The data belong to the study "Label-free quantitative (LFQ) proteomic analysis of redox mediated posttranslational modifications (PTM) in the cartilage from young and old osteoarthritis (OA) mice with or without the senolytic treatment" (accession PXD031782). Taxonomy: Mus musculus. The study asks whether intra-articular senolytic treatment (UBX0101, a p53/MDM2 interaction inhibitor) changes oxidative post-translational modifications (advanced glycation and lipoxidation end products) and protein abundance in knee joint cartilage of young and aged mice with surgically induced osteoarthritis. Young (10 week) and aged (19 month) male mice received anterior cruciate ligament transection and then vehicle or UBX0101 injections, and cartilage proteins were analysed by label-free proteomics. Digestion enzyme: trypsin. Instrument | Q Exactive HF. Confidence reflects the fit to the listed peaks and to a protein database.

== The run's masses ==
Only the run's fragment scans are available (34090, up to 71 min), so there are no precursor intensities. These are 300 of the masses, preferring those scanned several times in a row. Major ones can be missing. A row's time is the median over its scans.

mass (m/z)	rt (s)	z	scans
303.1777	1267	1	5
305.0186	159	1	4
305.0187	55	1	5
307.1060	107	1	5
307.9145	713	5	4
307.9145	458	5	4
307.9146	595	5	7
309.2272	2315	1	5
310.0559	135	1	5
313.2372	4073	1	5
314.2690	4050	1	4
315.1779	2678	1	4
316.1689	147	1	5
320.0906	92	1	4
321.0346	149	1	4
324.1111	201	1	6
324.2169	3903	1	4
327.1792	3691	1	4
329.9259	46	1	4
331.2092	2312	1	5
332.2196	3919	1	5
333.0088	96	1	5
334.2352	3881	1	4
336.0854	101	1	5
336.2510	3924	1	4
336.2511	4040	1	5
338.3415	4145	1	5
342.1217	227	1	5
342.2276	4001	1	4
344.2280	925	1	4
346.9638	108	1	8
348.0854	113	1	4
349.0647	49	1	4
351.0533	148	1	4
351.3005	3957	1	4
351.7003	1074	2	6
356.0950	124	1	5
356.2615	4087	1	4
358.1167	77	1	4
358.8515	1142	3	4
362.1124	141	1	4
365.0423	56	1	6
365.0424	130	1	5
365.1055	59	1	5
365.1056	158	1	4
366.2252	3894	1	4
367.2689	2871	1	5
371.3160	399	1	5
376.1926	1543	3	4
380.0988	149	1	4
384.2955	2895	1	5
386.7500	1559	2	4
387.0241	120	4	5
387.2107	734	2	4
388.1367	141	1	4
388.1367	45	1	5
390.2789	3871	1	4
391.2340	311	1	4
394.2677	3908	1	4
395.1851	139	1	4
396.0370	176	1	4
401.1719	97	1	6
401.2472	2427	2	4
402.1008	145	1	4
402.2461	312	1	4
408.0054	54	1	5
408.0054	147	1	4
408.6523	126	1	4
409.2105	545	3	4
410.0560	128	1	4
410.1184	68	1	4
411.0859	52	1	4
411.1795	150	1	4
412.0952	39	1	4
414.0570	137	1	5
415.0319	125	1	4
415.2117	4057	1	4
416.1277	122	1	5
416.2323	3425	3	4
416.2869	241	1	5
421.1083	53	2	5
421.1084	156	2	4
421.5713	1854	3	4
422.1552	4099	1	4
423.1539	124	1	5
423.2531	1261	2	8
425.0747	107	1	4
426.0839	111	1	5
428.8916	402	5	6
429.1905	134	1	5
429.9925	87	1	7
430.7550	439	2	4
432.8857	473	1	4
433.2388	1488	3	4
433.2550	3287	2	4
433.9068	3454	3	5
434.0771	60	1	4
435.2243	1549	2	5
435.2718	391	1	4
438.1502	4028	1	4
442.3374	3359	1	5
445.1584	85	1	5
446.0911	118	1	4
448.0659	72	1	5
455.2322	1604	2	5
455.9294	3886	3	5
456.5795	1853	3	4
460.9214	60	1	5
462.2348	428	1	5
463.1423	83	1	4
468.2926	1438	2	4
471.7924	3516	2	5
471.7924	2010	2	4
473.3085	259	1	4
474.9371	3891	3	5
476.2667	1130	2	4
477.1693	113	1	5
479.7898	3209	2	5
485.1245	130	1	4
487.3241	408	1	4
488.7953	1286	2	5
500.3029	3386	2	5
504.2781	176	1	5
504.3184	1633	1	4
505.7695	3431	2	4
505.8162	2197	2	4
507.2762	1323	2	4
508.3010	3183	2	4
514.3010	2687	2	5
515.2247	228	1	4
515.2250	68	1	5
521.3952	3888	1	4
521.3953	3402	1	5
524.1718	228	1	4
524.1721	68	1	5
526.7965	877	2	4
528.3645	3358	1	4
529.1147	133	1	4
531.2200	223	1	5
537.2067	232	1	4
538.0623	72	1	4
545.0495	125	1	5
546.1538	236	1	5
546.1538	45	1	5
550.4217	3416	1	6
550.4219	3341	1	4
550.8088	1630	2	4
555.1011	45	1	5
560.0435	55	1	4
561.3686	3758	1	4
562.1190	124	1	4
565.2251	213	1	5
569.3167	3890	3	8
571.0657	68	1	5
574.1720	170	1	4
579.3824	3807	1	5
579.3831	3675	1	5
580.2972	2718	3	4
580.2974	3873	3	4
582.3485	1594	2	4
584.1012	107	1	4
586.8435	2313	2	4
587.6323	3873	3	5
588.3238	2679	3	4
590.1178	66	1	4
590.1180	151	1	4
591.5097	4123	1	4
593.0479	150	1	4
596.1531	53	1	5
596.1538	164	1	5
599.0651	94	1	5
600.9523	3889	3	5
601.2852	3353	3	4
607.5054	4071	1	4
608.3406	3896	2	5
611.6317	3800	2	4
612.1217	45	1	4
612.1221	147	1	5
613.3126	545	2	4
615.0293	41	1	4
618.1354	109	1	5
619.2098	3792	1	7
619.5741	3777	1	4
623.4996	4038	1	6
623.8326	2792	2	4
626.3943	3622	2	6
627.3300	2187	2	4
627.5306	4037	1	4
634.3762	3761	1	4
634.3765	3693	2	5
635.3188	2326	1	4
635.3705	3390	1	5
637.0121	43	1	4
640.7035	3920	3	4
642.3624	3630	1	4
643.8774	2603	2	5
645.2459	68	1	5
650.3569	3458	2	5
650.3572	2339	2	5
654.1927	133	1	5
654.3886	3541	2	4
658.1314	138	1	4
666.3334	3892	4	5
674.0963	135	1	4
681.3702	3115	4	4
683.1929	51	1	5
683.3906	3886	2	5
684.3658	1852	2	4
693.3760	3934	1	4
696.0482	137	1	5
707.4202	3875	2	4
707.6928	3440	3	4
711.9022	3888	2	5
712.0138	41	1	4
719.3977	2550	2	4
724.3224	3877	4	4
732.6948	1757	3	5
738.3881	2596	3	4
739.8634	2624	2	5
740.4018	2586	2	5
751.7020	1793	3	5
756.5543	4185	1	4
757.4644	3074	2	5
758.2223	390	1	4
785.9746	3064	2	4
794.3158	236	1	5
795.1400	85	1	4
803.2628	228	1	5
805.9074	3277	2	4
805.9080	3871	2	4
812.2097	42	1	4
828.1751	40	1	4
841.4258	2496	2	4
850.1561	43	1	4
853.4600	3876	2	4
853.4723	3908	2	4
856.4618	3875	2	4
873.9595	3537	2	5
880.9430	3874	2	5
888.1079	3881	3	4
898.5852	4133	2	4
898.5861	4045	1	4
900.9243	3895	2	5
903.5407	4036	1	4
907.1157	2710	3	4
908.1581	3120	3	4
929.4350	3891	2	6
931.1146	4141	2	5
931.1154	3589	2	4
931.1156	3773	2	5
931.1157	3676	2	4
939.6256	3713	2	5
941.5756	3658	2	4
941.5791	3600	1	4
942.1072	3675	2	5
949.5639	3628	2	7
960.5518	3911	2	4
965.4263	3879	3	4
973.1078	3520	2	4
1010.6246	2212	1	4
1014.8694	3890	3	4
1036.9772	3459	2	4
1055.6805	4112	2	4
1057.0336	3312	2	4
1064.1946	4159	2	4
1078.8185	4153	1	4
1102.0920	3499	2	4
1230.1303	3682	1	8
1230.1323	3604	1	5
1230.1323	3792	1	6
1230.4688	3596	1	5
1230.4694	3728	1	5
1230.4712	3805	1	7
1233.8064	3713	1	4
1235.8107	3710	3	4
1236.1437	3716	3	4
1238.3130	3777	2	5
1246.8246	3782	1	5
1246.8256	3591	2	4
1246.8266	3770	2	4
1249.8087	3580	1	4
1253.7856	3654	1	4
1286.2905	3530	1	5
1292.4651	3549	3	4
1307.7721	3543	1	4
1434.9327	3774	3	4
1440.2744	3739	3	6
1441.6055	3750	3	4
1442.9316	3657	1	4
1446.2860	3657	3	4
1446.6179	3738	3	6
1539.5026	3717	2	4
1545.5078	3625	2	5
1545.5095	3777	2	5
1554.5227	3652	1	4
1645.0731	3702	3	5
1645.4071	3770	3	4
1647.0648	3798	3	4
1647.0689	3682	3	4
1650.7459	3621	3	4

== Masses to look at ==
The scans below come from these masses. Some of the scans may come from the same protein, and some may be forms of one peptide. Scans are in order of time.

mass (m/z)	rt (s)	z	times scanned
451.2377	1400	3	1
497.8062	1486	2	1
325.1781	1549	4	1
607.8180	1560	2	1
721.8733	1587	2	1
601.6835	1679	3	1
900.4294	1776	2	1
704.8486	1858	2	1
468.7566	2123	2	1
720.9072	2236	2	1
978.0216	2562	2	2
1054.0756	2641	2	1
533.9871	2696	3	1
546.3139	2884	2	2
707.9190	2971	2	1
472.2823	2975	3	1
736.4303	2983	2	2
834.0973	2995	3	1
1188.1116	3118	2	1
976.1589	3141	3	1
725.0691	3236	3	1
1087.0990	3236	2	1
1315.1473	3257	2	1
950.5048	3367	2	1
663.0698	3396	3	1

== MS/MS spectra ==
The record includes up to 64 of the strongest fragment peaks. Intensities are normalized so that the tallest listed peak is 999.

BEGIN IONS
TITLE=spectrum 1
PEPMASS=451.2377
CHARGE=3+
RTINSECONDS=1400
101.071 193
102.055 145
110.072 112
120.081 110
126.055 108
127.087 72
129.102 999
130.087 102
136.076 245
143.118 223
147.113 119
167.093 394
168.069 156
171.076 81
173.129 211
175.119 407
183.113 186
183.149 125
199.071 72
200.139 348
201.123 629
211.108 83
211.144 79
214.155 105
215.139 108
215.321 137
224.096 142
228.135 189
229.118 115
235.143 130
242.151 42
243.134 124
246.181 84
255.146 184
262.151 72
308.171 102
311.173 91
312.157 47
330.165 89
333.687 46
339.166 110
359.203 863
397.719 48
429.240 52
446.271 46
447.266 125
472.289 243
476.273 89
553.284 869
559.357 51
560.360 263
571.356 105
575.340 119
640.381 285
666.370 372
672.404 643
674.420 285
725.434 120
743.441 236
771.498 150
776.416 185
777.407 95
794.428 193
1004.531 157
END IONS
Explained peaks: y_1 +R (175.12) | y_2 +S (262.15) | y_3 +P (359.20) | y_4 +H[Carbamidomethyl] (553.28) | y_5 +I (666.37) | y_5^2+ (333.69) | y_6 +Q (794.43) | y_6^2+ (397.72) | b_3 +ESL (330.17) | y_6-H2O (776.42) | y_6-NH3 (777.41) | y_8-H2O (1004.53) | b_2-H2O (199.07) | b_3-H2O (312.16) | a_1 (102.06) | imm Q (101.07) | imm H (110.07)
What it could be:
1. ESLEVQIH[Carbamidomethyl]PSR (probable)

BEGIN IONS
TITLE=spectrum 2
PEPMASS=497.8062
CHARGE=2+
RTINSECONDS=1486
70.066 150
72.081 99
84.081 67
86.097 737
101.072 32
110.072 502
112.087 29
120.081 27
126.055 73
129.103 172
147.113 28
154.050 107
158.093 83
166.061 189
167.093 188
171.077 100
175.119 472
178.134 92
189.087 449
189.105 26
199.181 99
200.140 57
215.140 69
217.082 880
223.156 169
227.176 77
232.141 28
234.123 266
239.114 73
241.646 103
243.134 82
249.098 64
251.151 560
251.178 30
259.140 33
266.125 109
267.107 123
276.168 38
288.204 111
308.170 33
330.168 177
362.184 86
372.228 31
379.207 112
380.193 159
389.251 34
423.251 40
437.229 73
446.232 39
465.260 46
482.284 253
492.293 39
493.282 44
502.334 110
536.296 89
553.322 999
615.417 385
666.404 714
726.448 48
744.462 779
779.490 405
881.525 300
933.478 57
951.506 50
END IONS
Explained peaks: y_1 +R (175.12) | y_2 +T (276.17) | y_3 +I (389.25) | y_4 +I (502.33) | y_5 +L (615.42) | y_6 +E (744.46) | y_7 +H (881.53) | b_2 +LH (251.15) | b_3 +E (380.19) | b_4 +L (493.28) | y_1-NH3 (158.09) | y_2-NH3 (259.14) | y_3-NH3 (372.23) | y_6-H2O (726.45) | b_3-H2O (362.18) | a_2 (223.16) | imm L/I (86.10) | imm H (110.07) | imm R-NH3 (112.09)
What it could be:
1. LHELIITR (confident)

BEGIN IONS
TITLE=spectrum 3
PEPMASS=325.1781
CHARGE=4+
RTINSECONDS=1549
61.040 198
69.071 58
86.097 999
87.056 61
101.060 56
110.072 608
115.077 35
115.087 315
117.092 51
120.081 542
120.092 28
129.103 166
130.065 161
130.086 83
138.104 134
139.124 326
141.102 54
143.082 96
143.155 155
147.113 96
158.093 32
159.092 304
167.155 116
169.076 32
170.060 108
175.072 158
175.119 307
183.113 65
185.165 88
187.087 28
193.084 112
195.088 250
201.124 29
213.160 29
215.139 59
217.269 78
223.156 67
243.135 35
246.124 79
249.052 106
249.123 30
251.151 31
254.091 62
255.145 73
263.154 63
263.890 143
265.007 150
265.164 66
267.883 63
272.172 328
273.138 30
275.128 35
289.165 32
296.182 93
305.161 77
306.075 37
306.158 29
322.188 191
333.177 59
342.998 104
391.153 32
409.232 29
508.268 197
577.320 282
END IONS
Explained peaks: y_1 +R (175.12) | y_2 +P (272.17) | y_3 +H (409.23) | y_5 +PA (577.32) | y_5^2+ (289.17) | y_1-NH3 (158.09) | y_2-NH3 (255.15) | internal-PAH (306.16) | imm L/I (86.10) | imm N (87.06) | imm H (110.07) | imm W (159.09)
What it could be:
1. LNWGHIPAHPR (probable)

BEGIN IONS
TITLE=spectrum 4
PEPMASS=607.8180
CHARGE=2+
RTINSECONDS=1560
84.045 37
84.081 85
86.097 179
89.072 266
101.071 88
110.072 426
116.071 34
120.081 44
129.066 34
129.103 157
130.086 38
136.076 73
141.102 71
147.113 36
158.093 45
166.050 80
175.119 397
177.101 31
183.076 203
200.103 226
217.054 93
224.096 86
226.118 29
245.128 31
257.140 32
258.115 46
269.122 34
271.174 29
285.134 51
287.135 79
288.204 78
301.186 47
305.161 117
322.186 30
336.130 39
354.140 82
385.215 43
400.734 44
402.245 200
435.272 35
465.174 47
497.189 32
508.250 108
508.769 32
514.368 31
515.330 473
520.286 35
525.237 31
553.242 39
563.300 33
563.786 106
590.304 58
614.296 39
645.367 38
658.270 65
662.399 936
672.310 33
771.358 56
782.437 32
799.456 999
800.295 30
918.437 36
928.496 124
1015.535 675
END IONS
Explained peaks: y_1 +R (175.12) | y_2 +L (288.20) | y_3 +N (402.25) | y_4 +I (515.33) | y_5 +F (662.40) | y_6 +H (799.46) | y_7 +E (928.50) | y_8 +S (1015.54) | b_2 +AQ (200.10) | b_3 +S (287.14) | b_5 +EH (553.24) | y_1-NH3 (158.09) | y_2-NH3 (271.17) | y_3-NH3 (385.22) | y_5-NH3 (645.37) | y_6-NH3 (782.44) | y_9-H2O^2+ (563.30) | y_9-NH3^2+ (563.79) | b_2-NH3 (183.08) | b_3-H2O (269.12) | internal-HF-CO (257.14) | internal-HF (285.13) | internal-SEH-H2O (336.13) | internal-SEH (354.14) | imm E-H2O (84.05) | imm L/I (86.10) | imm Q (101.07) | imm H (110.07) | imm F (120.08)
What it could be:
1. AQSEHFINLR (confident)

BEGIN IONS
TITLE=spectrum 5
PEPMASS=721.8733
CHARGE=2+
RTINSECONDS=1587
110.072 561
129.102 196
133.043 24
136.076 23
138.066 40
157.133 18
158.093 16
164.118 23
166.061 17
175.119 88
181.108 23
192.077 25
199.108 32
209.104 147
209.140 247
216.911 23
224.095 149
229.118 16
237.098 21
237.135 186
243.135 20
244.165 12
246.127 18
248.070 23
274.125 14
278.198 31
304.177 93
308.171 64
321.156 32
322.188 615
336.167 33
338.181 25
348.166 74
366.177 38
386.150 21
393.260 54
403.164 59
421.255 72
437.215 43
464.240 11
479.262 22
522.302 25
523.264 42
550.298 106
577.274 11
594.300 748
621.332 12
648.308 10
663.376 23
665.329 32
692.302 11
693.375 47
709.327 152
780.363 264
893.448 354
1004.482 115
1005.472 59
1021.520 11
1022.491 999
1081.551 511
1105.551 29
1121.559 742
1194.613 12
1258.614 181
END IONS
Explained peaks: y_1 +R (175.12) | y_2 +Y (338.18) | y_4 +GQ (523.26) | y_5 +A (594.30) | y_6 +D (709.33) | y_7 +A (780.36) | y_8 +L (893.45) | y_9 +E (1022.49) | y_10 +V (1121.56) | y_11 +H (1258.61) | y_12^2+ +A (665.33) | b_3 +IAH (322.19) | b_4 +V (421.26) | b_5 +E (550.30) | b_6 +L (663.38) | y_1-NH3 (158.09) | y_2-NH3 (321.16) | y_5-NH3 (577.27) | y_6-NH3 (692.30) | y_9-H2O (1004.48) | y_9-NH3 (1005.47) | b_3-H2O (304.18) | a_2 (157.13) | a_4 (393.26) | a_5 (522.30) | internal-AH-CO (181.11) | internal-AH (209.10) | internal-HV-CO (209.14) | internal-VE (229.12) | internal-HV (237.14) | internal-EL (243.14) | internal-AHV (308.17) | internal-HVE-H2O (348.17) | internal-HVE (366.18) | internal-AHVE (437.22) | internal-HVEL (479.26) | imm H (110.07) | imm Y (136.08)
What it could be:
1. IAHVELADAGQYR (confident)

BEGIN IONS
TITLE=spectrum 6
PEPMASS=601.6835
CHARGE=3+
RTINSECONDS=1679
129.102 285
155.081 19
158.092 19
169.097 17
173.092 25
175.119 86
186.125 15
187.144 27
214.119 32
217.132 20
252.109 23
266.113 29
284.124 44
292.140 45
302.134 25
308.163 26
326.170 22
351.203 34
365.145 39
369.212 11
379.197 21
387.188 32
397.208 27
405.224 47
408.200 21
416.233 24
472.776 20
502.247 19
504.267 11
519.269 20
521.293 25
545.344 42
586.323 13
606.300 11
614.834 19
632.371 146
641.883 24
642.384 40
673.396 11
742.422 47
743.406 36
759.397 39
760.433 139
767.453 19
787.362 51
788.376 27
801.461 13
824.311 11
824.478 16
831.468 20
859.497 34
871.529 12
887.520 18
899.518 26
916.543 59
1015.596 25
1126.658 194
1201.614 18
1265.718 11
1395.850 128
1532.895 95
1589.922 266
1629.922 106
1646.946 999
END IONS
Explained peaks: y_1 +R (175.12) | y_5 (545.34) | y_6 +S (632.37) | y_7 +Q (760.43) | y_8 +V (859.50) | y_11 +PGI (1126.66) | y_12^2+ +R (641.88) | y_13 +L (1395.85) | y_14 +H (1532.90) | y_15 +G (1589.92) | y_16 +G (1646.95) | b_2 +[Carbamidomethyl]-VG (214.12) | b_4 +GH (408.20) | b_8 (831.47) | b_8^2+ (416.23) | b_9^2+ +I (472.78) | y_1-NH3 (158.09) | y_7-H2O (742.42) | y_7-NH3 (743.41) | y_12-NH3 (1265.72) | y_16-NH3 (1629.92) | a_1 (129.10) | a_2 (186.13) | internal-PG (155.08) | internal-GGH (252.11)
What it could be:
1. [Carbamidomethyl]-VGGHLRPGIVQSGSIIR (likely)

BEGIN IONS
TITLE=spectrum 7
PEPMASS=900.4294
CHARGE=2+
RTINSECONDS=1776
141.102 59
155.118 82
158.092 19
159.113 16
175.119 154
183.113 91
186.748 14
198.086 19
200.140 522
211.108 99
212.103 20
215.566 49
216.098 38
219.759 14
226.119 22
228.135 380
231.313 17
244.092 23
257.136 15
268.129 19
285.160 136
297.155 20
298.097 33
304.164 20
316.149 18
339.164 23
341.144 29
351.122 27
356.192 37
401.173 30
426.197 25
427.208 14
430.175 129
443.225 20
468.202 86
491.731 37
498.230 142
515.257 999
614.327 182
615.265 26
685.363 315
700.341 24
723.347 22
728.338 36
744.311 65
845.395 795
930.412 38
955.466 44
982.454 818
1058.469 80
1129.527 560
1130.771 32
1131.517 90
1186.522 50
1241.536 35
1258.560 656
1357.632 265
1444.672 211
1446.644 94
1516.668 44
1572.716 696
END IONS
Explained peaks: y_1 +R (175.12) | y_2 +E (304.16) | y_4 +PN (515.26) | y_5 +V (614.33) | y_6 +A (685.36) | y_7 +C[Carbamidomethyl] (845.40) | y_8 +H (982.45) | y_8^2+ (491.73) | y_9 +F (1129.53) | y_10 +E (1258.56) | y_11 +V (1357.63) | y_12 +S (1444.67) | y_14 +GA (1572.72) | b_2 +NI (228.14) | b_4 +GA (356.19) | b_5 +S (443.23) | b_9 (955.47) | b_11 +C[Carbamidomethyl]A (1186.52) | y_1-NH3 (158.09) | y_4-NH3 (498.23) | y_10-NH3 (1241.54) | b_2-NH3 (211.11) | b_3-NH3 (268.13) | b_4-NH3 (339.16) | b_5-NH3 (426.20) | a_2 (200.14) | internal-GAS-H2O (198.09) | internal-PN (212.10) | internal-GAS (216.10) | internal-NE (244.09) | internal-HC[Carbamidomethyl] (298.10) | internal-SVE (316.15) | internal-PNE (341.14) | internal-HC[Carbamidomethyl]AV (468.20)
What it could be:
1. NIGASVEFHC[Carbamidomethyl]AVPNER (confident)

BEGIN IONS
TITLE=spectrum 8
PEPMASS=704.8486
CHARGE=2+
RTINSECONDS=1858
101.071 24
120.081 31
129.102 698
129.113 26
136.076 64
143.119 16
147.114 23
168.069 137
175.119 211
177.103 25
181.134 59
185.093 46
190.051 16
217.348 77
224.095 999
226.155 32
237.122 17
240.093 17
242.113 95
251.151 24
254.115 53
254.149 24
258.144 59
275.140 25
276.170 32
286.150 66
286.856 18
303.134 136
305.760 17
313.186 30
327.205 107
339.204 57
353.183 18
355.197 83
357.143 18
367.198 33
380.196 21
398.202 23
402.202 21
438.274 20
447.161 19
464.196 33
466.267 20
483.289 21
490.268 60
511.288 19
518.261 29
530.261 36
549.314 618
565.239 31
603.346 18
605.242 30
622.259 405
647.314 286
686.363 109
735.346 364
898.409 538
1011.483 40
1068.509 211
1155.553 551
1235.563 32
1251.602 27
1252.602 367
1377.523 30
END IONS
Explained peaks: y_1 +R (175.12) | y_3 +C[Carbamidomethyl]E (464.20) | y_4 +T (565.24) | y_5 +G (622.26) | y_6 +L (735.35) | y_7 +Y (898.41) | y_8 +L (1011.48) | y_9 +G (1068.51) | y_10 +S (1155.55) | y_11 +P (1252.60) | b_2 +[Carbamidomethyl]-VP (254.15) | b_4 +SG (398.20) | b_5 +L (511.29) | y_2-H2O (286.15) | y_3-NH3 (447.16) | y_5-NH3 (605.24) | y_11-NH3 (1235.56) | b_4-H2O (380.20) | a_1 (129.10) | a_2 (226.16) | a_3 (313.19) | internal-PS (185.09) | internal-PSG (242.11) | internal-SGL (258.14) | internal-PSGL (355.20) | internal-PSGLY (518.26) | imm R (129.11) | imm Y (136.08)
What it could be:
1. [Carbamidomethyl]-VPSGLYLGTC[Carbamidomethyl]ER (probable)

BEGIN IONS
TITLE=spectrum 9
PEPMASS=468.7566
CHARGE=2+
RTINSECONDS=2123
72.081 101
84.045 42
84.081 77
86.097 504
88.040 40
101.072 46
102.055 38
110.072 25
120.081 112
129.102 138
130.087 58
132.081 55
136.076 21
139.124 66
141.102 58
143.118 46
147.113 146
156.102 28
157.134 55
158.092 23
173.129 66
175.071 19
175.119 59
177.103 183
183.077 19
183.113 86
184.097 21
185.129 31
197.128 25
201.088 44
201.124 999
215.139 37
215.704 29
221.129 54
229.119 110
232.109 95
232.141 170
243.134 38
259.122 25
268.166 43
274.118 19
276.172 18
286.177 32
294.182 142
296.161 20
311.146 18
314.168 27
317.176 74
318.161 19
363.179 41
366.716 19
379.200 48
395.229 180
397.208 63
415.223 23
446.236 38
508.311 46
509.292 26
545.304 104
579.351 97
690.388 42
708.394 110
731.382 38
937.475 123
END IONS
Explained peaks: y_1 +K (147.11) | y_2 +F (294.18) | y_3 +T (395.23) | y_4 +I (508.31) | y_5 +A (579.35) | y_6 +E (708.39) | b_2 +DL (229.12) | y_1-H2O (129.10) | y_1-NH3 (130.09) | y_2-H2O (276.17) | y_6-H2O (690.39) | a_1 (88.04) | a_2 (201.12) | internal-AI-CO (157.13) | internal-EA-H2O (183.08) | internal-AI (185.13) | internal-IT-H2O (197.13) | internal-EA (201.09) | internal-IT (215.14) | internal-LE (243.13) | internal-AIT-H2O (268.17) | internal-AIT (286.18) | imm E-H2O (84.05) | imm K-NH3 (84.08) | imm L/I (86.10) | imm E (102.06) | imm F (120.08)
What it could be:
1. DLEAITFK (confident)

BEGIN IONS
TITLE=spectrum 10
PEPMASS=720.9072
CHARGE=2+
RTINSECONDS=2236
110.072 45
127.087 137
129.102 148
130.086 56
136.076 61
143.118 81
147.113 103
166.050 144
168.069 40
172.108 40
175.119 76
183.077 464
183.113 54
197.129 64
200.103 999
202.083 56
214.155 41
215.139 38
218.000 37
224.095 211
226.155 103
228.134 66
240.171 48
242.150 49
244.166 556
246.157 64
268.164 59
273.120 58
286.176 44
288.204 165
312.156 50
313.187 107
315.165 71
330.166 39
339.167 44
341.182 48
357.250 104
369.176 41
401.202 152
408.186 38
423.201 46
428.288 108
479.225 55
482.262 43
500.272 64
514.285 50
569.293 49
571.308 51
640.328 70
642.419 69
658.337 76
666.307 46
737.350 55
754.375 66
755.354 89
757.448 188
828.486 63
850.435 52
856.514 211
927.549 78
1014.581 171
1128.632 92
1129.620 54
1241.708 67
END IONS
Explained peaks: y_1 +K (147.11) | y_2 +P (244.17) | y_3 +L (357.25) | y_4 +A (428.29) | y_6 +TI (642.42) | y_7 +D (757.45) | y_8 +V (856.51) | y_9 +A (927.55) | y_10 +S (1014.58) | y_11 +N (1128.63) | y_12 +L (1241.71) | b_2 +AQ (200.10) | b_3 +L (313.19) | y_1-H2O (129.10) | y_1-NH3 (130.09) | y_2-H2O (226.16) | b_2-NH3 (183.08) | a_2 (172.11) | internal-TI-H2O (197.13) | internal-NS (202.08) | internal-QL-CO (214.16) | internal-TI (215.14) | internal-LN (228.13) | internal-QL (242.15) | internal-TIA-H2O (268.16) | internal-NSA (273.12) | internal-TIA (286.18) | internal-DTI-H2O (312.16) | internal-LNS (315.17) | internal-DTI (330.17) | internal-DTIA (401.20)
What it could be:
1. AQLNSAVDTIALPK (confident)

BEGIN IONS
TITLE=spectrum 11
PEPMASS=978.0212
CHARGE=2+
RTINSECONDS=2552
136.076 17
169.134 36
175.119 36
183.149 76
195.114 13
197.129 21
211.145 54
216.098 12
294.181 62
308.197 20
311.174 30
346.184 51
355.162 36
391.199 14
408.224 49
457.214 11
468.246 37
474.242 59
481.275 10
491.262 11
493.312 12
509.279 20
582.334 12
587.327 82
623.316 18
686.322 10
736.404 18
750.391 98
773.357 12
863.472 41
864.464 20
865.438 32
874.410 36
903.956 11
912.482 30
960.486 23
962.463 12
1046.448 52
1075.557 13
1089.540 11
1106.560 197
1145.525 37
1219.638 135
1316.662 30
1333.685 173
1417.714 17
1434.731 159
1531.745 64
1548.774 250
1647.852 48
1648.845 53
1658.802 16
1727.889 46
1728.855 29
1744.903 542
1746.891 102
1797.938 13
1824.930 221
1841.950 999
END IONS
Explained peaks: y_1 +R (175.12) | y_3 +GN (346.18) | y_4 +Q (474.24) | y_5 +L (587.33) | y_6 +Y (750.39) | y_7 +L (863.47) | y_9 +EN (1106.56) | y_10 +L (1219.64) | y_11 +N (1333.69) | y_12 +T (1434.73) | y_13 +N (1548.77) | y_14 +V (1647.85) | y_15 +P (1744.90) | y_16 +P (1841.95) | b_2 +IP (211.15) | b_3 +P (308.20) | b_7 (736.40) | y_4-NH3 (457.21) | y_8-NH3 (960.49) | y_9-NH3 (1089.54) | y_11-NH3 (1316.66) | y_12-NH3 (1417.71) | y_13-NH3 (1531.75) | y_16-NH3 (1824.93) | y_16-H2O^2+ (912.48) | a_2 (183.15) | internal-PV-CO (169.13) | internal-PP (195.11) | internal-PV (197.13) | internal-NT (216.10) | internal-PPV (294.18) | internal-PVN (311.17) | internal-NLY (391.20) | internal-PPVN (408.22) | internal-PPVNTN (623.32) | imm Y (136.08) | y_14 isotope (1648.85)
What it could be:
1. IPPVNTNLENLYLQGNR (confident)

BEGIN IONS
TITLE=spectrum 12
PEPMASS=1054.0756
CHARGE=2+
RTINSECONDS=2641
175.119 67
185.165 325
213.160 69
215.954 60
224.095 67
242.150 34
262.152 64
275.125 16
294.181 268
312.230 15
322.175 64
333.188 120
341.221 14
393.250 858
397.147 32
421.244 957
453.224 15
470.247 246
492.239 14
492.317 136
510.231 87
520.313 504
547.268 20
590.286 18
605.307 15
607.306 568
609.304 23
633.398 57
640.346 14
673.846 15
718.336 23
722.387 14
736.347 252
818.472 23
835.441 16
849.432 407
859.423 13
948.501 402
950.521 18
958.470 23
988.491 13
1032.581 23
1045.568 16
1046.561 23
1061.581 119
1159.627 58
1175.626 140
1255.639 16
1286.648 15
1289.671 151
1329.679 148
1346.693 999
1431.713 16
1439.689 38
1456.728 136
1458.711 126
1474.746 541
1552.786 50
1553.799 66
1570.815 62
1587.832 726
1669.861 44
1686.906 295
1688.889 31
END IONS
Explained peaks: y_1 +R (175.12) | y_2 +S (262.15) | y_3 +A (333.19) | y_4 +H (470.25) | y_5 +H (607.31) | y_6 +E (736.35) | y_7 +L (849.43) | y_8 +V (948.50) | y_9 +I (1061.58) | y_10 +N (1175.63) | y_11 +N (1289.67) | y_12 +G (1346.69) | y_12^2+ (673.85) | y_13 +Q (1474.75) | y_14 +L (1587.83) | y_15 +V (1686.91) | b_3 +[Gln->pyro-Glu]-QPL (322.18) | b_4 +V (421.24) | b_5 +V (520.31) | b_6 +L (633.40) | b_8 +QG (818.47) | b_10 +NN (1046.56) | y_4-NH3 (453.22) | y_6-H2O (718.34) | y_12-NH3 (1329.68) | y_13-H2O (1456.73) | y_14-NH3 (1570.82) | y_15-NH3 (1669.86) | y_15-NH3^2+ (835.44) | a_3 (294.18) | a_4 (393.25) | a_5 (492.32) | p-NH3^2+ (1045.57) | internal-LV-CO (185.17) | internal-LV (213.16) | internal-LQ (242.15) | internal-HH (275.13) | internal-LVV (312.23) | internal-VLQ (341.22)
What it could be:
1. [Gln->pyro-Glu]-QPLVVLQGNNIVLEHHASR (confident)

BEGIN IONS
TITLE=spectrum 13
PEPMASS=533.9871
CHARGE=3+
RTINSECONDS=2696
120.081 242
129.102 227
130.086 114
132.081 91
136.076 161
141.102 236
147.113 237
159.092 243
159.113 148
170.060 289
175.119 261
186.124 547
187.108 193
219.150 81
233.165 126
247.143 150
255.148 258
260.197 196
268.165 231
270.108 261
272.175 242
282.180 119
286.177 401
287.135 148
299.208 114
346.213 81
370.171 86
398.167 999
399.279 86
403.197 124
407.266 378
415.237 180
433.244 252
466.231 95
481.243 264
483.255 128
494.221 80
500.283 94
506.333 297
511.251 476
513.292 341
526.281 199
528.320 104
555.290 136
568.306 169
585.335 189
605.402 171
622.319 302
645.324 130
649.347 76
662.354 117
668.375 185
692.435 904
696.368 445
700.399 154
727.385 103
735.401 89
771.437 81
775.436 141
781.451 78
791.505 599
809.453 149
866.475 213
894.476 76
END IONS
Explained peaks: y_1 +K (147.11) | y_2 +I (260.20) | y_3 +F (407.27) | y_4 +V (506.33) | y_5 +V (605.40) | y_6 +S (692.44) | y_7 +V (791.51) | b_1 +[Carbamidomethyl]-K (186.12) | b_2 +I (299.21) | b_5 +PGD (568.31) | b_6 +Q (696.37) | b_7 +I (809.45) | y_1-H2O (129.10) | y_1-NH3 (130.09) | b_2-NH3 (282.18) | b_2-H2O^2+ (141.10) | a_6 (668.38) | internal-IPG (268.17) | internal-PGD (270.11) | internal-VSV (286.18) | internal-VVF (346.21) | internal-PGDQ (398.17) | internal-SVVF (433.24) | internal-PGDQI (511.25) | imm F (120.08)
What it could be:
1. [Carbamidomethyl]-KIPGDQIVSVVFIK (probable)

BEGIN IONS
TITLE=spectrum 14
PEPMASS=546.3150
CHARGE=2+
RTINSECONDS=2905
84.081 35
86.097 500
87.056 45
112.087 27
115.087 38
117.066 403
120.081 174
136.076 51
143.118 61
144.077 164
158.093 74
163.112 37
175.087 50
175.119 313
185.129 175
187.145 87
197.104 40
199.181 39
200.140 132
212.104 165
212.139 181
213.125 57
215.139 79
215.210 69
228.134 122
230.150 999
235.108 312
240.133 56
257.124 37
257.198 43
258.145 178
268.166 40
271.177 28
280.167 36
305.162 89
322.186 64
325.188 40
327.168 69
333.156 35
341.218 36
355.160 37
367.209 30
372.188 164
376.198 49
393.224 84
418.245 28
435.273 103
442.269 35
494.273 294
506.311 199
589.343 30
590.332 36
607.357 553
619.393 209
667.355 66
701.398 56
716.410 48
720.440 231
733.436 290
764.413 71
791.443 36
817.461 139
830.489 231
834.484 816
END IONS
Explained peaks: y_1 +R (175.12) | y_2 +F (322.19) | y_3 +A (393.22) | y_4 +T (494.27) | y_5 +L (607.36) | y_6 +I (720.44) | y_7 +N (834.48) | b_2 +[Carbamidomethyl]-SL (258.15) | b_3 +N (372.19) | y_1-NH3 (158.09) | y_2-NH3 (305.16) | y_3-NH3 (376.20) | y_5-H2O (589.34) | y_5-NH3 (590.33) | y_7-NH3 (817.46) | b_2-H2O (240.13) | b_3-NH3 (355.16) | a_1 (117.07) | a_2 (230.15) | internal-LT-CO (187.15) | internal-LN-CO (200.14) | internal-LT (215.14) | internal-LN (228.13) | internal-LNI (341.22) | internal-NILT (442.27) | imm L/I (86.10) | imm N (87.06) | imm R-NH3 (112.09) | imm F (120.08)
What it could be:
1. [Carbamidomethyl]-SLNILTAFR (likely)

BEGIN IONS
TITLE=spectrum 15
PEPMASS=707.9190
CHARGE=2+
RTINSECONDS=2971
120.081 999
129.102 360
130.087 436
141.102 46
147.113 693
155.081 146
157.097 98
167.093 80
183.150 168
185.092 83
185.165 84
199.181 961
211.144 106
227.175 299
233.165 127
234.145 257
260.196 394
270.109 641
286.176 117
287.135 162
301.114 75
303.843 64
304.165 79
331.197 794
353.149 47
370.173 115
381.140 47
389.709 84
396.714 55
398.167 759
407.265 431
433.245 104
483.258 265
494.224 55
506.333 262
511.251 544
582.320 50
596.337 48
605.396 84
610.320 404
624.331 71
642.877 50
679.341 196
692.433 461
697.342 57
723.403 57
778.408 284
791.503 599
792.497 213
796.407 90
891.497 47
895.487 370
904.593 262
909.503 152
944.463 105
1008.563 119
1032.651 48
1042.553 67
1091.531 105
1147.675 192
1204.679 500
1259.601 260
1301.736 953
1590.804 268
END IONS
Against scan 13, this peptide measures about 185.12 Da lighter. Shared peaks include that scan's y_1, y_2, y_3, y_4, y_5, y_6 and y_7. Shifted by that mass: scan 13's b_6 to 511.25 (b_5 here), b_7 to 624.33 (b_6 here).
Explained peaks: y_1 +K (147.11) | y_2 +I (260.20) | y_3 +F (407.27) | y_4 +V (506.33) | y_5 +V (605.40) | y_6 +S (692.43) | y_7 +V (791.50) | y_8 +I (904.59) | y_9 +Q (1032.65) | y_10 +D (1147.68) | y_11 +G (1204.68) | y_12 +P (1301.74) | b_2 +IP (211.14) | b_5 +GDQ (511.25) | b_6 +I (624.33) | b_7 +V (723.40) | b_9 +SV (909.50) | b_10 +V (1008.56) | y_1-H2O (129.10) | y_1-NH3 (130.09) | b_5-NH3 (494.22) | b_9-H2O (891.50) | a_2 (183.15) | a_5 (483.26) | a_6 (596.34) | internal-PG (155.08) | internal-PGD (270.11) | internal-VSV (286.18) | internal-GDQ (301.11) | internal-PGDQ (398.17) | internal-SVVF (433.25) | internal-PGDQIV (610.32) | imm F (120.08)
What it could be:
1. IPGDQIVSVVFIK (confident)

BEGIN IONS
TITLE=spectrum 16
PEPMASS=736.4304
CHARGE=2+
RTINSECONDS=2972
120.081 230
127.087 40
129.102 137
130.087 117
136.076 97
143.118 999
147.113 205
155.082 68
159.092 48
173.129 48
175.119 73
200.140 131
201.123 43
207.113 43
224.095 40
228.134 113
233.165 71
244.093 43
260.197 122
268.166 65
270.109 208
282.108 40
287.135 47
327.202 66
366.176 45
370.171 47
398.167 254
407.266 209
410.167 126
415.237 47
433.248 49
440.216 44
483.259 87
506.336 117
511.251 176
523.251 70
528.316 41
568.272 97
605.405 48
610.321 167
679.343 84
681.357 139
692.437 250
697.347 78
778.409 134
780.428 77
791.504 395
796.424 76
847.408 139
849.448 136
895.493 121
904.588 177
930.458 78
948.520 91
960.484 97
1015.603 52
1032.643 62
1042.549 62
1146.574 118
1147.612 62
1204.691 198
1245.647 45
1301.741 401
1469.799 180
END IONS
Compared with scan 15, the neutral mass is about 57.02 Da heavier. Shared peaks include scan 15's y_4, y_5, y_6, y_7, y_8, y_9, y_11 and y_12. Shifted by that mass: scan 15's b_2 to 268.17, b_5 to 568.27, b_6 to 681.36, b_7 to 780.43.
Explained peaks: y_1 +K (147.11) | y_2 +I (260.20) | y_3 +F (407.27) | y_4 +V (506.34) | y_5 +V (605.41) | y_6 +S (692.44) | y_7 +V (791.50) | y_8 +I (904.59) | y_9 +Q (1032.64) | y_11 +GD (1204.69) | y_12 +P (1301.74) | b_2 +[Carbamidomethyl]-IP (268.17) | b_4 +GD (440.22) | b_5 +Q (568.27) | b_6 +I (681.36) | b_7 +V (780.43) | y_1-H2O (129.10) | y_1-NH3 (130.09) | y_9-NH3 (1015.60) | b_8-H2O (849.45) | b_9-H2O (948.52) | a_1 (143.12) | internal-PG-CO (127.09) | internal-PG (155.08) | internal-DQ (244.09) | internal-PGD (270.11) | internal-PGDQ (398.17) | internal-SVVF (433.25) | internal-PGDQI (511.25) | internal-PGDQIV (610.32) | imm F (120.08)
What it could be:
1. [Carbamidomethyl]-IPGDQIVSVVFIK (probable)

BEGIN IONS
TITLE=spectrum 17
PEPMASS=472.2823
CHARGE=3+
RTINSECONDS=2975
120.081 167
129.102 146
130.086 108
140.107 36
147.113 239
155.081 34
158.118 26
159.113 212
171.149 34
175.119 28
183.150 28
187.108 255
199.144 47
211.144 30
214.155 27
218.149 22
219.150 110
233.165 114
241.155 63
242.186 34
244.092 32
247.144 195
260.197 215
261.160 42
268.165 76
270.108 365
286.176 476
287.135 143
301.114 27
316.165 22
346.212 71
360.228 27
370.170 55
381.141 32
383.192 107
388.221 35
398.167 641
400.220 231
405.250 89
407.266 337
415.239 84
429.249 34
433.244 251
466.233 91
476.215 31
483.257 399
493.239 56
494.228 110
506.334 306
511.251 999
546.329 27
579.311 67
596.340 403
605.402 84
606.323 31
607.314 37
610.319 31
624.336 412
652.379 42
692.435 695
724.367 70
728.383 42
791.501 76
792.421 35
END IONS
Same neutral mass as scan 15, at another charge and at about the same time. The peaks in common include scan 15's b_6, y_1, y_2, y_3, y_4, y_5, y_6 and y_7.
Explained peaks: y_1 +K (147.11) | y_2 +I (260.20) | y_3 +F (407.27) | y_4 +V (506.33) | y_5 +V (605.40) | y_6 +S (692.44) | y_7 +V (791.50) | b_2 +IP (211.14) | b_3 +G (268.17) | b_4 +D (383.19) | b_5 +Q (511.25) | b_6 +I (624.34) | y_1-H2O (129.10) | y_1-NH3 (130.09) | y_2-H2O (242.19) | b_5-H2O (493.24) | b_5-NH3 (494.23) | b_6-H2O (606.32) | b_6-NH3 (607.31) | b_8-H2O (792.42) | a_2 (183.15) | a_5 (483.26) | a_6 (596.34) | internal-PG (155.08) | internal-VS-CO (159.11) | internal-VV-CO (171.15) | internal-VS (187.11) | internal-VV (199.14) | internal-VF-CO (219.15) | internal-FI-CO (233.17) | internal-DQ (244.09) | internal-VF (247.14) | internal-FI (261.16) | internal-PGD (270.11) | internal-VSV (286.18) | internal-GDQ (301.11) | internal-VVF (346.21) | internal-VFI (360.23) | internal-PGDQ (398.17) | internal-SVVF (433.24) | internal-PGDQIV (610.32) | imm F (120.08)
What it could be:
1. IPGDQIVSVVFIK (confident)

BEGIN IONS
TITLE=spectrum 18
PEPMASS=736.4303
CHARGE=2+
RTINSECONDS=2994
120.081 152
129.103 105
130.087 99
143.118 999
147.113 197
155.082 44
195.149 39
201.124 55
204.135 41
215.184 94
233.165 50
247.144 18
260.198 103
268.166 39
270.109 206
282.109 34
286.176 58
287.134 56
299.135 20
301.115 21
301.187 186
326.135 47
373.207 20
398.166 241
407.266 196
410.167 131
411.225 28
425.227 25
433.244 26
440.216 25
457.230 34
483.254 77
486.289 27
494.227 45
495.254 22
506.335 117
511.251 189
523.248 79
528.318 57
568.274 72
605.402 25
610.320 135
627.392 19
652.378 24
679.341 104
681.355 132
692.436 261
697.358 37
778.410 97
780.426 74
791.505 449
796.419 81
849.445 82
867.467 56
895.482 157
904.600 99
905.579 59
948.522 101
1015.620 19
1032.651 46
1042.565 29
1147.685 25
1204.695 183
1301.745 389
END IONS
Same precursor as scan 16 and at about the same time. Recurring here: scan 16's y_3, y_4, y_5, y_6, y_7, y_9, y_11 and y_12.
Explained peaks: y_1 +K (147.11) | y_2 +I (260.20) | y_3 +F (407.27) | y_4 +V (506.34) | y_5 +V (605.40) | y_6 +S (692.44) | y_7 +V (791.51) | y_9 +QI (1032.65) | y_10 +D (1147.69) | y_11 +G (1204.70) | y_12 +P (1301.75) | b_2 +[Carbamidomethyl]-IP (268.17) | b_4 +GD (440.22) | b_5 +Q (568.27) | b_6 +I (681.36) | b_7 +V (780.43) | b_8 +S (867.47) | y_1-H2O (129.10) | y_1-NH3 (130.09) | y_9-NH3 (1015.62) | b_8-H2O (849.45) | b_9-H2O (948.52) | a_1 (143.12) | internal-PG (155.08) | internal-VF (247.14) | internal-PGD (270.11) | internal-VSV (286.18) | internal-GDQ (301.12) | internal-PGDQ (398.17) | internal-SVVF (433.24) | internal-PGDQI (511.25) | internal-PGDQIV (610.32) | imm F (120.08)
What it could be:
1. [Carbamidomethyl]-IPGDQIVSVVFIK (probable)

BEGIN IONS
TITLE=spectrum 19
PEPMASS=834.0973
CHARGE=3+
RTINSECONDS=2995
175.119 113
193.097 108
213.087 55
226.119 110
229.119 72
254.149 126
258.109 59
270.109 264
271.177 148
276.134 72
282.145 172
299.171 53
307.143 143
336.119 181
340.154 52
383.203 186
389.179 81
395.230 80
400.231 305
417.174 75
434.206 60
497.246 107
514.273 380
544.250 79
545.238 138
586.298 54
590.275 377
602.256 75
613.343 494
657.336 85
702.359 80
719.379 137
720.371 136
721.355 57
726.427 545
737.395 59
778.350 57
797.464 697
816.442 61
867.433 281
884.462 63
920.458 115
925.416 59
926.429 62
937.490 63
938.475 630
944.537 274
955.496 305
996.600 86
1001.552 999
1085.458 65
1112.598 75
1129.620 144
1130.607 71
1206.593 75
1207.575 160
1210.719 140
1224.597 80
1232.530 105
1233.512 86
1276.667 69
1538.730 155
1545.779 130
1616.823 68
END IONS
Explained peaks: none made
What it could be: unidentified

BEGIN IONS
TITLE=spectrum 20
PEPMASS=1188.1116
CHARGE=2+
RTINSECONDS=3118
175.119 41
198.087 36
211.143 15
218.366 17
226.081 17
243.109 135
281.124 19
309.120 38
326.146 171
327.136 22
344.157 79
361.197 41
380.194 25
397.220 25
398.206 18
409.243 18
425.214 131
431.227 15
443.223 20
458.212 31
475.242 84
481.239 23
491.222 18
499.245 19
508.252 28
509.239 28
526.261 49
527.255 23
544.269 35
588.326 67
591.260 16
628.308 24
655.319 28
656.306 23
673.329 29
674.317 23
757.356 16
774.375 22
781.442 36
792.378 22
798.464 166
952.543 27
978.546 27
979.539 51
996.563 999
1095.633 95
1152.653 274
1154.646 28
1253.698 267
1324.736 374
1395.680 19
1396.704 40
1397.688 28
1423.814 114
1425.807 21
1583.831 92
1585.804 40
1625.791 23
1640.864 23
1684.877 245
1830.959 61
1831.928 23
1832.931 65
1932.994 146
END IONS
Explained peaks: y_1 +R (175.12) | y_2 +W (361.20) | y_3 +N (475.24) | y_4 +I (588.33) | y_6 +PI (798.46) | y_8 +PT (996.56) | y_9 +V (1095.63) | y_10 +G (1152.65) | y_11 +T (1253.70) | y_12 +A (1324.74) | y_13 +V (1423.81) | y_14 +C[Carbamidomethyl] (1583.83) | y_15 +T (1684.88) | y_16 +F (1831.93) | y_17 +T (1932.99) | b_2 +[Carbamidomethyl]-GQ (243.11) | b_3 +T (344.16) | b_4 +V (443.22) | b_5 +T (544.27) | b_7 +FT (792.38) | y_3-NH3 (458.21) | y_6-NH3 (781.44) | y_8-H2O (978.55) | y_8-NH3 (979.54) | b_2-NH3 (226.08) | b_3-H2O (326.15) | b_3-NH3 (327.14) | b_4-H2O (425.21) | b_5-H2O (526.26) | b_5-NH3 (527.26) | b_6-H2O (673.33) | b_6-NH3 (674.32) | b_7-H2O (774.38) | internal-PI (211.14) | internal-PTPI (409.24)
What it could be:
1. [Carbamidomethyl]-GQTVTFTC[Carbamidomethyl]VATGVPTPIINWR (possible)

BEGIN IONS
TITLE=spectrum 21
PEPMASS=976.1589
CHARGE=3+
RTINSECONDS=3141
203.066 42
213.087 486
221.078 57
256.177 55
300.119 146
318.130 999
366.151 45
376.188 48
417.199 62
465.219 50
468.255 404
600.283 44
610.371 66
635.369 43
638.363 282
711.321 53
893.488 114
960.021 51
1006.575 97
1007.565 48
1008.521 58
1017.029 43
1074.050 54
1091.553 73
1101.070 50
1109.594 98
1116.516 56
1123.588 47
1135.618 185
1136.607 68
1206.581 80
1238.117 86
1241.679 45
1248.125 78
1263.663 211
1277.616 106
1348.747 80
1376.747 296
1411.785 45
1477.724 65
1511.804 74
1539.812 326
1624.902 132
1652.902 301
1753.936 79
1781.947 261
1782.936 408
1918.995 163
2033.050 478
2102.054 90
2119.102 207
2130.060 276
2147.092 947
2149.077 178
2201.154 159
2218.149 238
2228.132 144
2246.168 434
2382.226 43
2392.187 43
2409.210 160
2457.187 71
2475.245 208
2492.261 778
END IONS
Explained peaks: y_2 +DS (221.08) | y_3 +P (318.13) | y_4 +V (417.20) | b_2 +RV (256.18) | b_4 +PD (468.26) | b_6 +GL (638.36) | b_9 +PSA (893.49) | b_10 +L (1006.58) | b_11 +E (1135.62) | b_12 +Q (1263.66) | b_13 +L (1376.75) | b_14 +Y (1539.81) | b_15 +L (1652.90) | b_16 +E (1781.95) | b_17 +H (1919.00) | b_17^2+ (960.02) | b_18 +N (2033.05) | b_18^2+ (1017.03) | b_19 +N (2147.09) | b_19^2+ (1074.05) | b_20 +V (2246.17) | b_20^2+ (1123.59) | b_21 +Y (2409.21) | y_2-H2O (203.07) | y_3-H2O (300.12) | b_18-NH3^2+ (1008.52) | b_19-NH3 (2130.06) | b_20-H2O (2228.13) | b_21-NH3 (2392.19) | b_22-H2O (2492.26) | a_6 (610.37) | a_15 (1624.90) | a_19 (2119.10) | internal-PD (213.09) | internal-HNN (366.15) | internal-HNNV (465.22) | b_16 isotope (1782.94)
What it could be:
1. RVPDGLPSALEQLYLEHNNVYTVPDS (confident)

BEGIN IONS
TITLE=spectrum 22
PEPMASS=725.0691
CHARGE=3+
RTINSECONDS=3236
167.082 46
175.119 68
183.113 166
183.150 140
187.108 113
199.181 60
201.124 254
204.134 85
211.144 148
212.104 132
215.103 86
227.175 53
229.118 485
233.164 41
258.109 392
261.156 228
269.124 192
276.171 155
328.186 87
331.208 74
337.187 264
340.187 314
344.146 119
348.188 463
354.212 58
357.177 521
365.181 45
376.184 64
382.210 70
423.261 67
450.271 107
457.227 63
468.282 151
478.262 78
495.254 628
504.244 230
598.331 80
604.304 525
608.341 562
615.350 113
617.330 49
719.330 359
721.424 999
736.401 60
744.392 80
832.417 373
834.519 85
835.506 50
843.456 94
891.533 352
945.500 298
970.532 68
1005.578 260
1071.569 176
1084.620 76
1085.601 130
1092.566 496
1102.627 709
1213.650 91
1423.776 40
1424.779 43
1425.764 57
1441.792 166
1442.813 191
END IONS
Explained peaks: y_2 +GK (204.13) | y_3 +G (261.16) | y_4 +S (348.19) | y_5 +F (495.25) | y_6 +L (608.34) | y_7 +L (721.42) | y_8 +I (834.52) | y_9 +G (891.53) | y_10 +N (1005.58) | y_11 +P (1102.63) | y_14 +PLE (1441.79) | b_2 +LD (229.12) | b_3 +V (328.19) | b_4 +E (457.23) | b_5 +F (604.30) | b_9 (1071.57) | y_2-NH3 (187.11) | y_11-H2O (1084.62) | y_11-NH3 (1085.60) | y_12-H2O (1213.65) | y_14-H2O (1423.78) | y_14-NH3 (1424.78) | a_2 (201.12) | internal-PL-CO (183.15) | internal-IL-CO (199.18) | internal-PL (211.14) | internal-PN (212.10) | internal-DV (215.10) | internal-IL (227.18) | internal-PNG (269.12) | internal-FK (276.17) | internal-PLE (340.19) | internal-DVE (344.15) | internal-VEF (376.18) | internal-PNGI (382.21) | internal-KPLE (468.28)
What it could be:
1. LDVEFKPLEPNGILLFSGGK (confident)

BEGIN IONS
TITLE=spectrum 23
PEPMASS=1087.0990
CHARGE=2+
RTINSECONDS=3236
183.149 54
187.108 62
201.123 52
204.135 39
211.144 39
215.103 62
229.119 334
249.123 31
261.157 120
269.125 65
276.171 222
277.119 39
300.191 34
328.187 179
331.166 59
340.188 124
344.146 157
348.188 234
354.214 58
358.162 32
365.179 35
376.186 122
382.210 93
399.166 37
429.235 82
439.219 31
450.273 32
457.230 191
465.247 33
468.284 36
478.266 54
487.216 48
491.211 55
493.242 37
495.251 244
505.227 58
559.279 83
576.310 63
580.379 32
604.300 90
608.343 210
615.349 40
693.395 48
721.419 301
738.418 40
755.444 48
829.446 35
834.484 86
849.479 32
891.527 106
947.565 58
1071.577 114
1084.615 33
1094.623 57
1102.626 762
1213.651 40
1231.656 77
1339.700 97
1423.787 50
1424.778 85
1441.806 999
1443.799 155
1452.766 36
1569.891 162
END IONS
The same neutral mass as scan 22, at another charge and at about the same time. Shared peaks include scan 22's y_3, y_4, y_5, y_6, y_7, y_9, y_11 and y_14.
Explained peaks: y_2 +GK (204.14) | y_3 +G (261.16) | y_4 +S (348.19) | y_5 +F (495.25) | y_6 +L (608.34) | y_7 +L (721.42) | y_9 +GI (891.53) | y_11 +PN (1102.63) | y_12 +E (1231.66) | y_14 +PL (1441.81) | y_15 +K (1569.89) | b_2 +LD (229.12) | b_3 +V (328.19) | b_4 +E (457.23) | b_5 +F (604.30) | b_7 +KP (829.45) | b_9 +LE (1071.58) | b_12 +PNG (1339.70) | b_13 +I (1452.77) | y_2-NH3 (187.11) | y_4-NH3 (331.17) | y_11-H2O (1084.62) | y_12-H2O (1213.65) | y_14-H2O (1423.79) | y_14-NH3 (1424.78) | b_4-H2O (439.22) | b_10-NH3^2+ (576.31) | a_2 (201.12) | a_3 (300.19) | a_4 (429.24) | internal-PL-CO (183.15) | internal-PL (211.14) | internal-DV (215.10) | internal-EF-CO (249.12) | internal-PNG (269.13) | internal-FK (276.17) | internal-EF (277.12) | internal-PLE (340.19) | internal-DVE (344.15) | internal-VEF (376.19) | internal-PNGI (382.21) | internal-KPLE (468.28) | internal-DVEF (491.21)
What it could be:
1. LDVEFKPLEPNGILLFSGGK (confident)

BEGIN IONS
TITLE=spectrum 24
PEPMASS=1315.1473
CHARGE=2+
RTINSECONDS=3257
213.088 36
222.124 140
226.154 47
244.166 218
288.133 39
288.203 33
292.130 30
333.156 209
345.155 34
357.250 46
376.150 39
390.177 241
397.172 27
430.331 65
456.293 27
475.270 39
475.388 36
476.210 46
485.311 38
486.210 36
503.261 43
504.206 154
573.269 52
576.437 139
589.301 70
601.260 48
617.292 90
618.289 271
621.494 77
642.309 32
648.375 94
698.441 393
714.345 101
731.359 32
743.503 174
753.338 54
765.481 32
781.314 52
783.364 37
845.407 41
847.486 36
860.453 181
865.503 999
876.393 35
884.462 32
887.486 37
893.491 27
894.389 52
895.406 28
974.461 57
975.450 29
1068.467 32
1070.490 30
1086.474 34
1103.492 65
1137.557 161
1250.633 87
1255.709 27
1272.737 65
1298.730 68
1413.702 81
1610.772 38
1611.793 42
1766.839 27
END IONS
Explained peaks: y_2 +PK (244.17) | y_3 +I (357.25) | y_5 +GA (485.31) | y_6 +Y (648.38) | y_8 +PD (860.45) | y_11 +GGY (1137.56) | y_12 +L (1250.63) | y_13 +Y (1413.70) | b_2 +[Carbamidomethyl]-FQ (333.16) | b_3 +G (390.18) | b_4 +L (503.26) | b_5 +D (618.29) | b_7 +LN (845.41) | b_8 +E (974.46) | b_9 +E (1103.49) | y_2-H2O (226.15) | y_16-H2O (1766.84) | b_5-NH3 (601.26) | b_6-NH3 (714.35) | b_9-NH3 (1086.47) | internal-YGA (292.13) | internal-YPD (376.15) | internal-PDYGA (504.21) | internal-PDYGAI (617.29)
What it could be:
1. [Carbamidomethyl]-FQGLDLNEELYLGGYPDYGAIPK (likely)

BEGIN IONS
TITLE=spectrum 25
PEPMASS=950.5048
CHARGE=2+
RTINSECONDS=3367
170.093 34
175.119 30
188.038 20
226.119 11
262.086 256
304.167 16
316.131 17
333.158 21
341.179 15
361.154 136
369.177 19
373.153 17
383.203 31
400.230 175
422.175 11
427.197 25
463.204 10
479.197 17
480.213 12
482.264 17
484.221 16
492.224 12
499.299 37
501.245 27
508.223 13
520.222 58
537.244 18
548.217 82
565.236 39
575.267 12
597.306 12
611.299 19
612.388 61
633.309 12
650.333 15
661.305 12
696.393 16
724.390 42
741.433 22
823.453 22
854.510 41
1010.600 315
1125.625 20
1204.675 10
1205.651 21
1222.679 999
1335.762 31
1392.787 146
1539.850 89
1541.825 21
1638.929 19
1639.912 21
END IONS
Explained peaks: y_1 +R (175.12) | y_3 +PQ (400.23) | y_4 +V (499.30) | y_5 +L (612.39) | y_6 +E (741.43) | y_7 +L (854.51) | y_9 +GV (1010.60) | y_10 +D (1125.63) | y_11 +P (1222.68) | y_12 +I (1335.76) | y_13 +G (1392.79) | y_14 +F (1539.85) | y_15 +V (1638.93) | b_2 +[Carbamidomethyl]-GM[Oxidation] (262.09) | b_3 +V (361.15) | b_4 +F (508.22) | y_3-NH3 (383.20) | y_11-H2O (1204.68) | y_11-NH3 (1205.65) | b_5-CH4SO (501.25) | a_3 (333.16) | internal-PQ (226.12) | internal-VFG (304.17) | internal-PDGV (369.18) | internal-PDGVL (482.26)
What it could be:
1. [Carbamidomethyl]-GM[Oxidation]VFGIPDGVLELVPQR (probable)

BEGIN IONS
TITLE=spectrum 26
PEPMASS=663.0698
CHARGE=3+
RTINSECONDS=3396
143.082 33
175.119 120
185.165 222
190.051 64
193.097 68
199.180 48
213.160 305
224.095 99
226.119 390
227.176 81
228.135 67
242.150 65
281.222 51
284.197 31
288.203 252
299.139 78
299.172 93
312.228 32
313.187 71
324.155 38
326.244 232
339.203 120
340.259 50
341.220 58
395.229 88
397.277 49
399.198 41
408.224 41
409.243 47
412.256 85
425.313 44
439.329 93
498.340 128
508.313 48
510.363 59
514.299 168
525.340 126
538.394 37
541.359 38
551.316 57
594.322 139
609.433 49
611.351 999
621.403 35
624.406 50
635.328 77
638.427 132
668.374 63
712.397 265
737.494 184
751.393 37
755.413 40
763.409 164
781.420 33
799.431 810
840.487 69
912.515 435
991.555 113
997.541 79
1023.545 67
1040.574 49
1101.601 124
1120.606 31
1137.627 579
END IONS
Explained peaks: y_1 +R (175.12) | y_2 +I (288.20) | y_4 +PE (514.30) | y_5 +P (611.35) | y_6 +T (712.40) | y_7 +S (799.43) | y_8 +I (912.52) | y_9 +Q (1040.57) | y_10 +P (1137.63) | b_2 +VL (213.16) | b_3 +L (326.24) | b_4 +L (439.33) | b_5 +V (538.39) | b_7 +QA (737.49) | y_5-NH3 (594.32) | y_7-H2O (781.42) | y_9-NH3 (1023.55) | y_10-NH3 (1120.61) | a_2 (185.17) | internal-LL-CO (199.18) | internal-PQ (226.12) | internal-LL (227.18) | internal-VQ (228.14) | internal-QI (242.15) | internal-VQA (299.17) | internal-QAL (313.19) | internal-PPE (324.16) | internal-LPQ (339.20) | internal-LLL (340.26) | internal-LVQ (341.22) | internal-LVQA (412.26)
What it could be:
1. VLLLVQALPQISTPPEIR (confident)

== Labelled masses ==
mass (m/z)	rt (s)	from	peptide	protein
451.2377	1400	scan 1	ESLEVQIH[Carbamidomethyl]PSR	Hspg2
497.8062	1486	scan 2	LHELIITR	Capn1
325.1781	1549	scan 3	LNWGHIPAHPR	Hspg2
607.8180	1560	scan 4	AQSEHFINLR	Capn1
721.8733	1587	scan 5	IAHVELADAGQYR	Hspg2
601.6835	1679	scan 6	[Carbamidomethyl]-VGGHLRPGIVQSGSIIR (uncertain)	a variant or close relative of Hspg2, if the peptide is right
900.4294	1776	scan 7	NIGASVEFHC[Carbamidomethyl]AVPNER	Hspg2
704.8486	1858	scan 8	[Carbamidomethyl]-VPSGLYLGTC[Carbamidomethyl]ER	Hspg2
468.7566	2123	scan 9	DLEAITFK	Capn1
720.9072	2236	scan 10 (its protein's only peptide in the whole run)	AQLNSAVDTIALPK	Mcpt8 (rests on one peptide)
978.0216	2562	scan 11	IPPVNTNLENLYLQGNR	Fmod
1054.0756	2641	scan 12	[Gln->pyro-Glu]-QPLVVLQGNNIVLEHHASR	Hspg2
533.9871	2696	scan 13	[Carbamidomethyl]-KIPGDQIVSVVFIK	Hspg2
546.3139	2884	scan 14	[Carbamidomethyl]-SLNILTAFR (uncertain)	Erp29, if the peptide is right
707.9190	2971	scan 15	IPGDQIVSVVFIK	Hspg2
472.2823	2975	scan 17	IPGDQIVSVVFIK	Hspg2
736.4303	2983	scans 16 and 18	[Carbamidomethyl]-IPGDQIVSVVFIK	Hspg2
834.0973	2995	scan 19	unlabelled	-
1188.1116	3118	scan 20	[Carbamidomethyl]-GQTVTFTC[Carbamidomethyl]VATGVPTPIINWR (uncertain)	Hspg2, if the peptide is right
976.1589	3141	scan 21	RVPDGLPSALEQLYLEHNNVYTVPDS	Fmod
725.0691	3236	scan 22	LDVEFKPLEPNGILLFSGGK	Hspg2
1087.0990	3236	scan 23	LDVEFKPLEPNGILLFSGGK	Hspg2
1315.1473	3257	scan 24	[Carbamidomethyl]-FQGLDLNEELYLGGYPDYGAIPK (uncertain)	Hspg2, if the peptide is right
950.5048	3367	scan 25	[Carbamidomethyl]-GM[Oxidation]VFGIPDGVLELVPQR	Hspg2
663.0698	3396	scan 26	VLLLVQALPQISTPPEIR	Hspg2

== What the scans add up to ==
- Scans 1, 3, 5, 7, 8, 12, 13, 15, 16, 17, 18, 22, 23, 25 and 26: 11 peptides of Basement membrane-specific heparan sulfate proteoglycan core protein (Hspg2, Q05793). These scans cover residues 125-138, 442-452, 486-502, 1027-1045, 1147-1158, 1674-1684, 2733-2748, 2863-2875, 2889-2906 and 3270-3289 of its 3707 residues. Scans 6, 20 and 24 may belong here too.
- Scans 2, 4 and 9: 3 peptides of Calpain-1 catalytic subunit (Capn1, O35350). These scans cover residues 259-266, 471-480 and 654-661 of its 713 residues.
- Scans 11 and 21: 2 peptides of Fibromodulin (Fmod, P50608). These scans cover residues 237-262 and 308-324 of its 376 residues.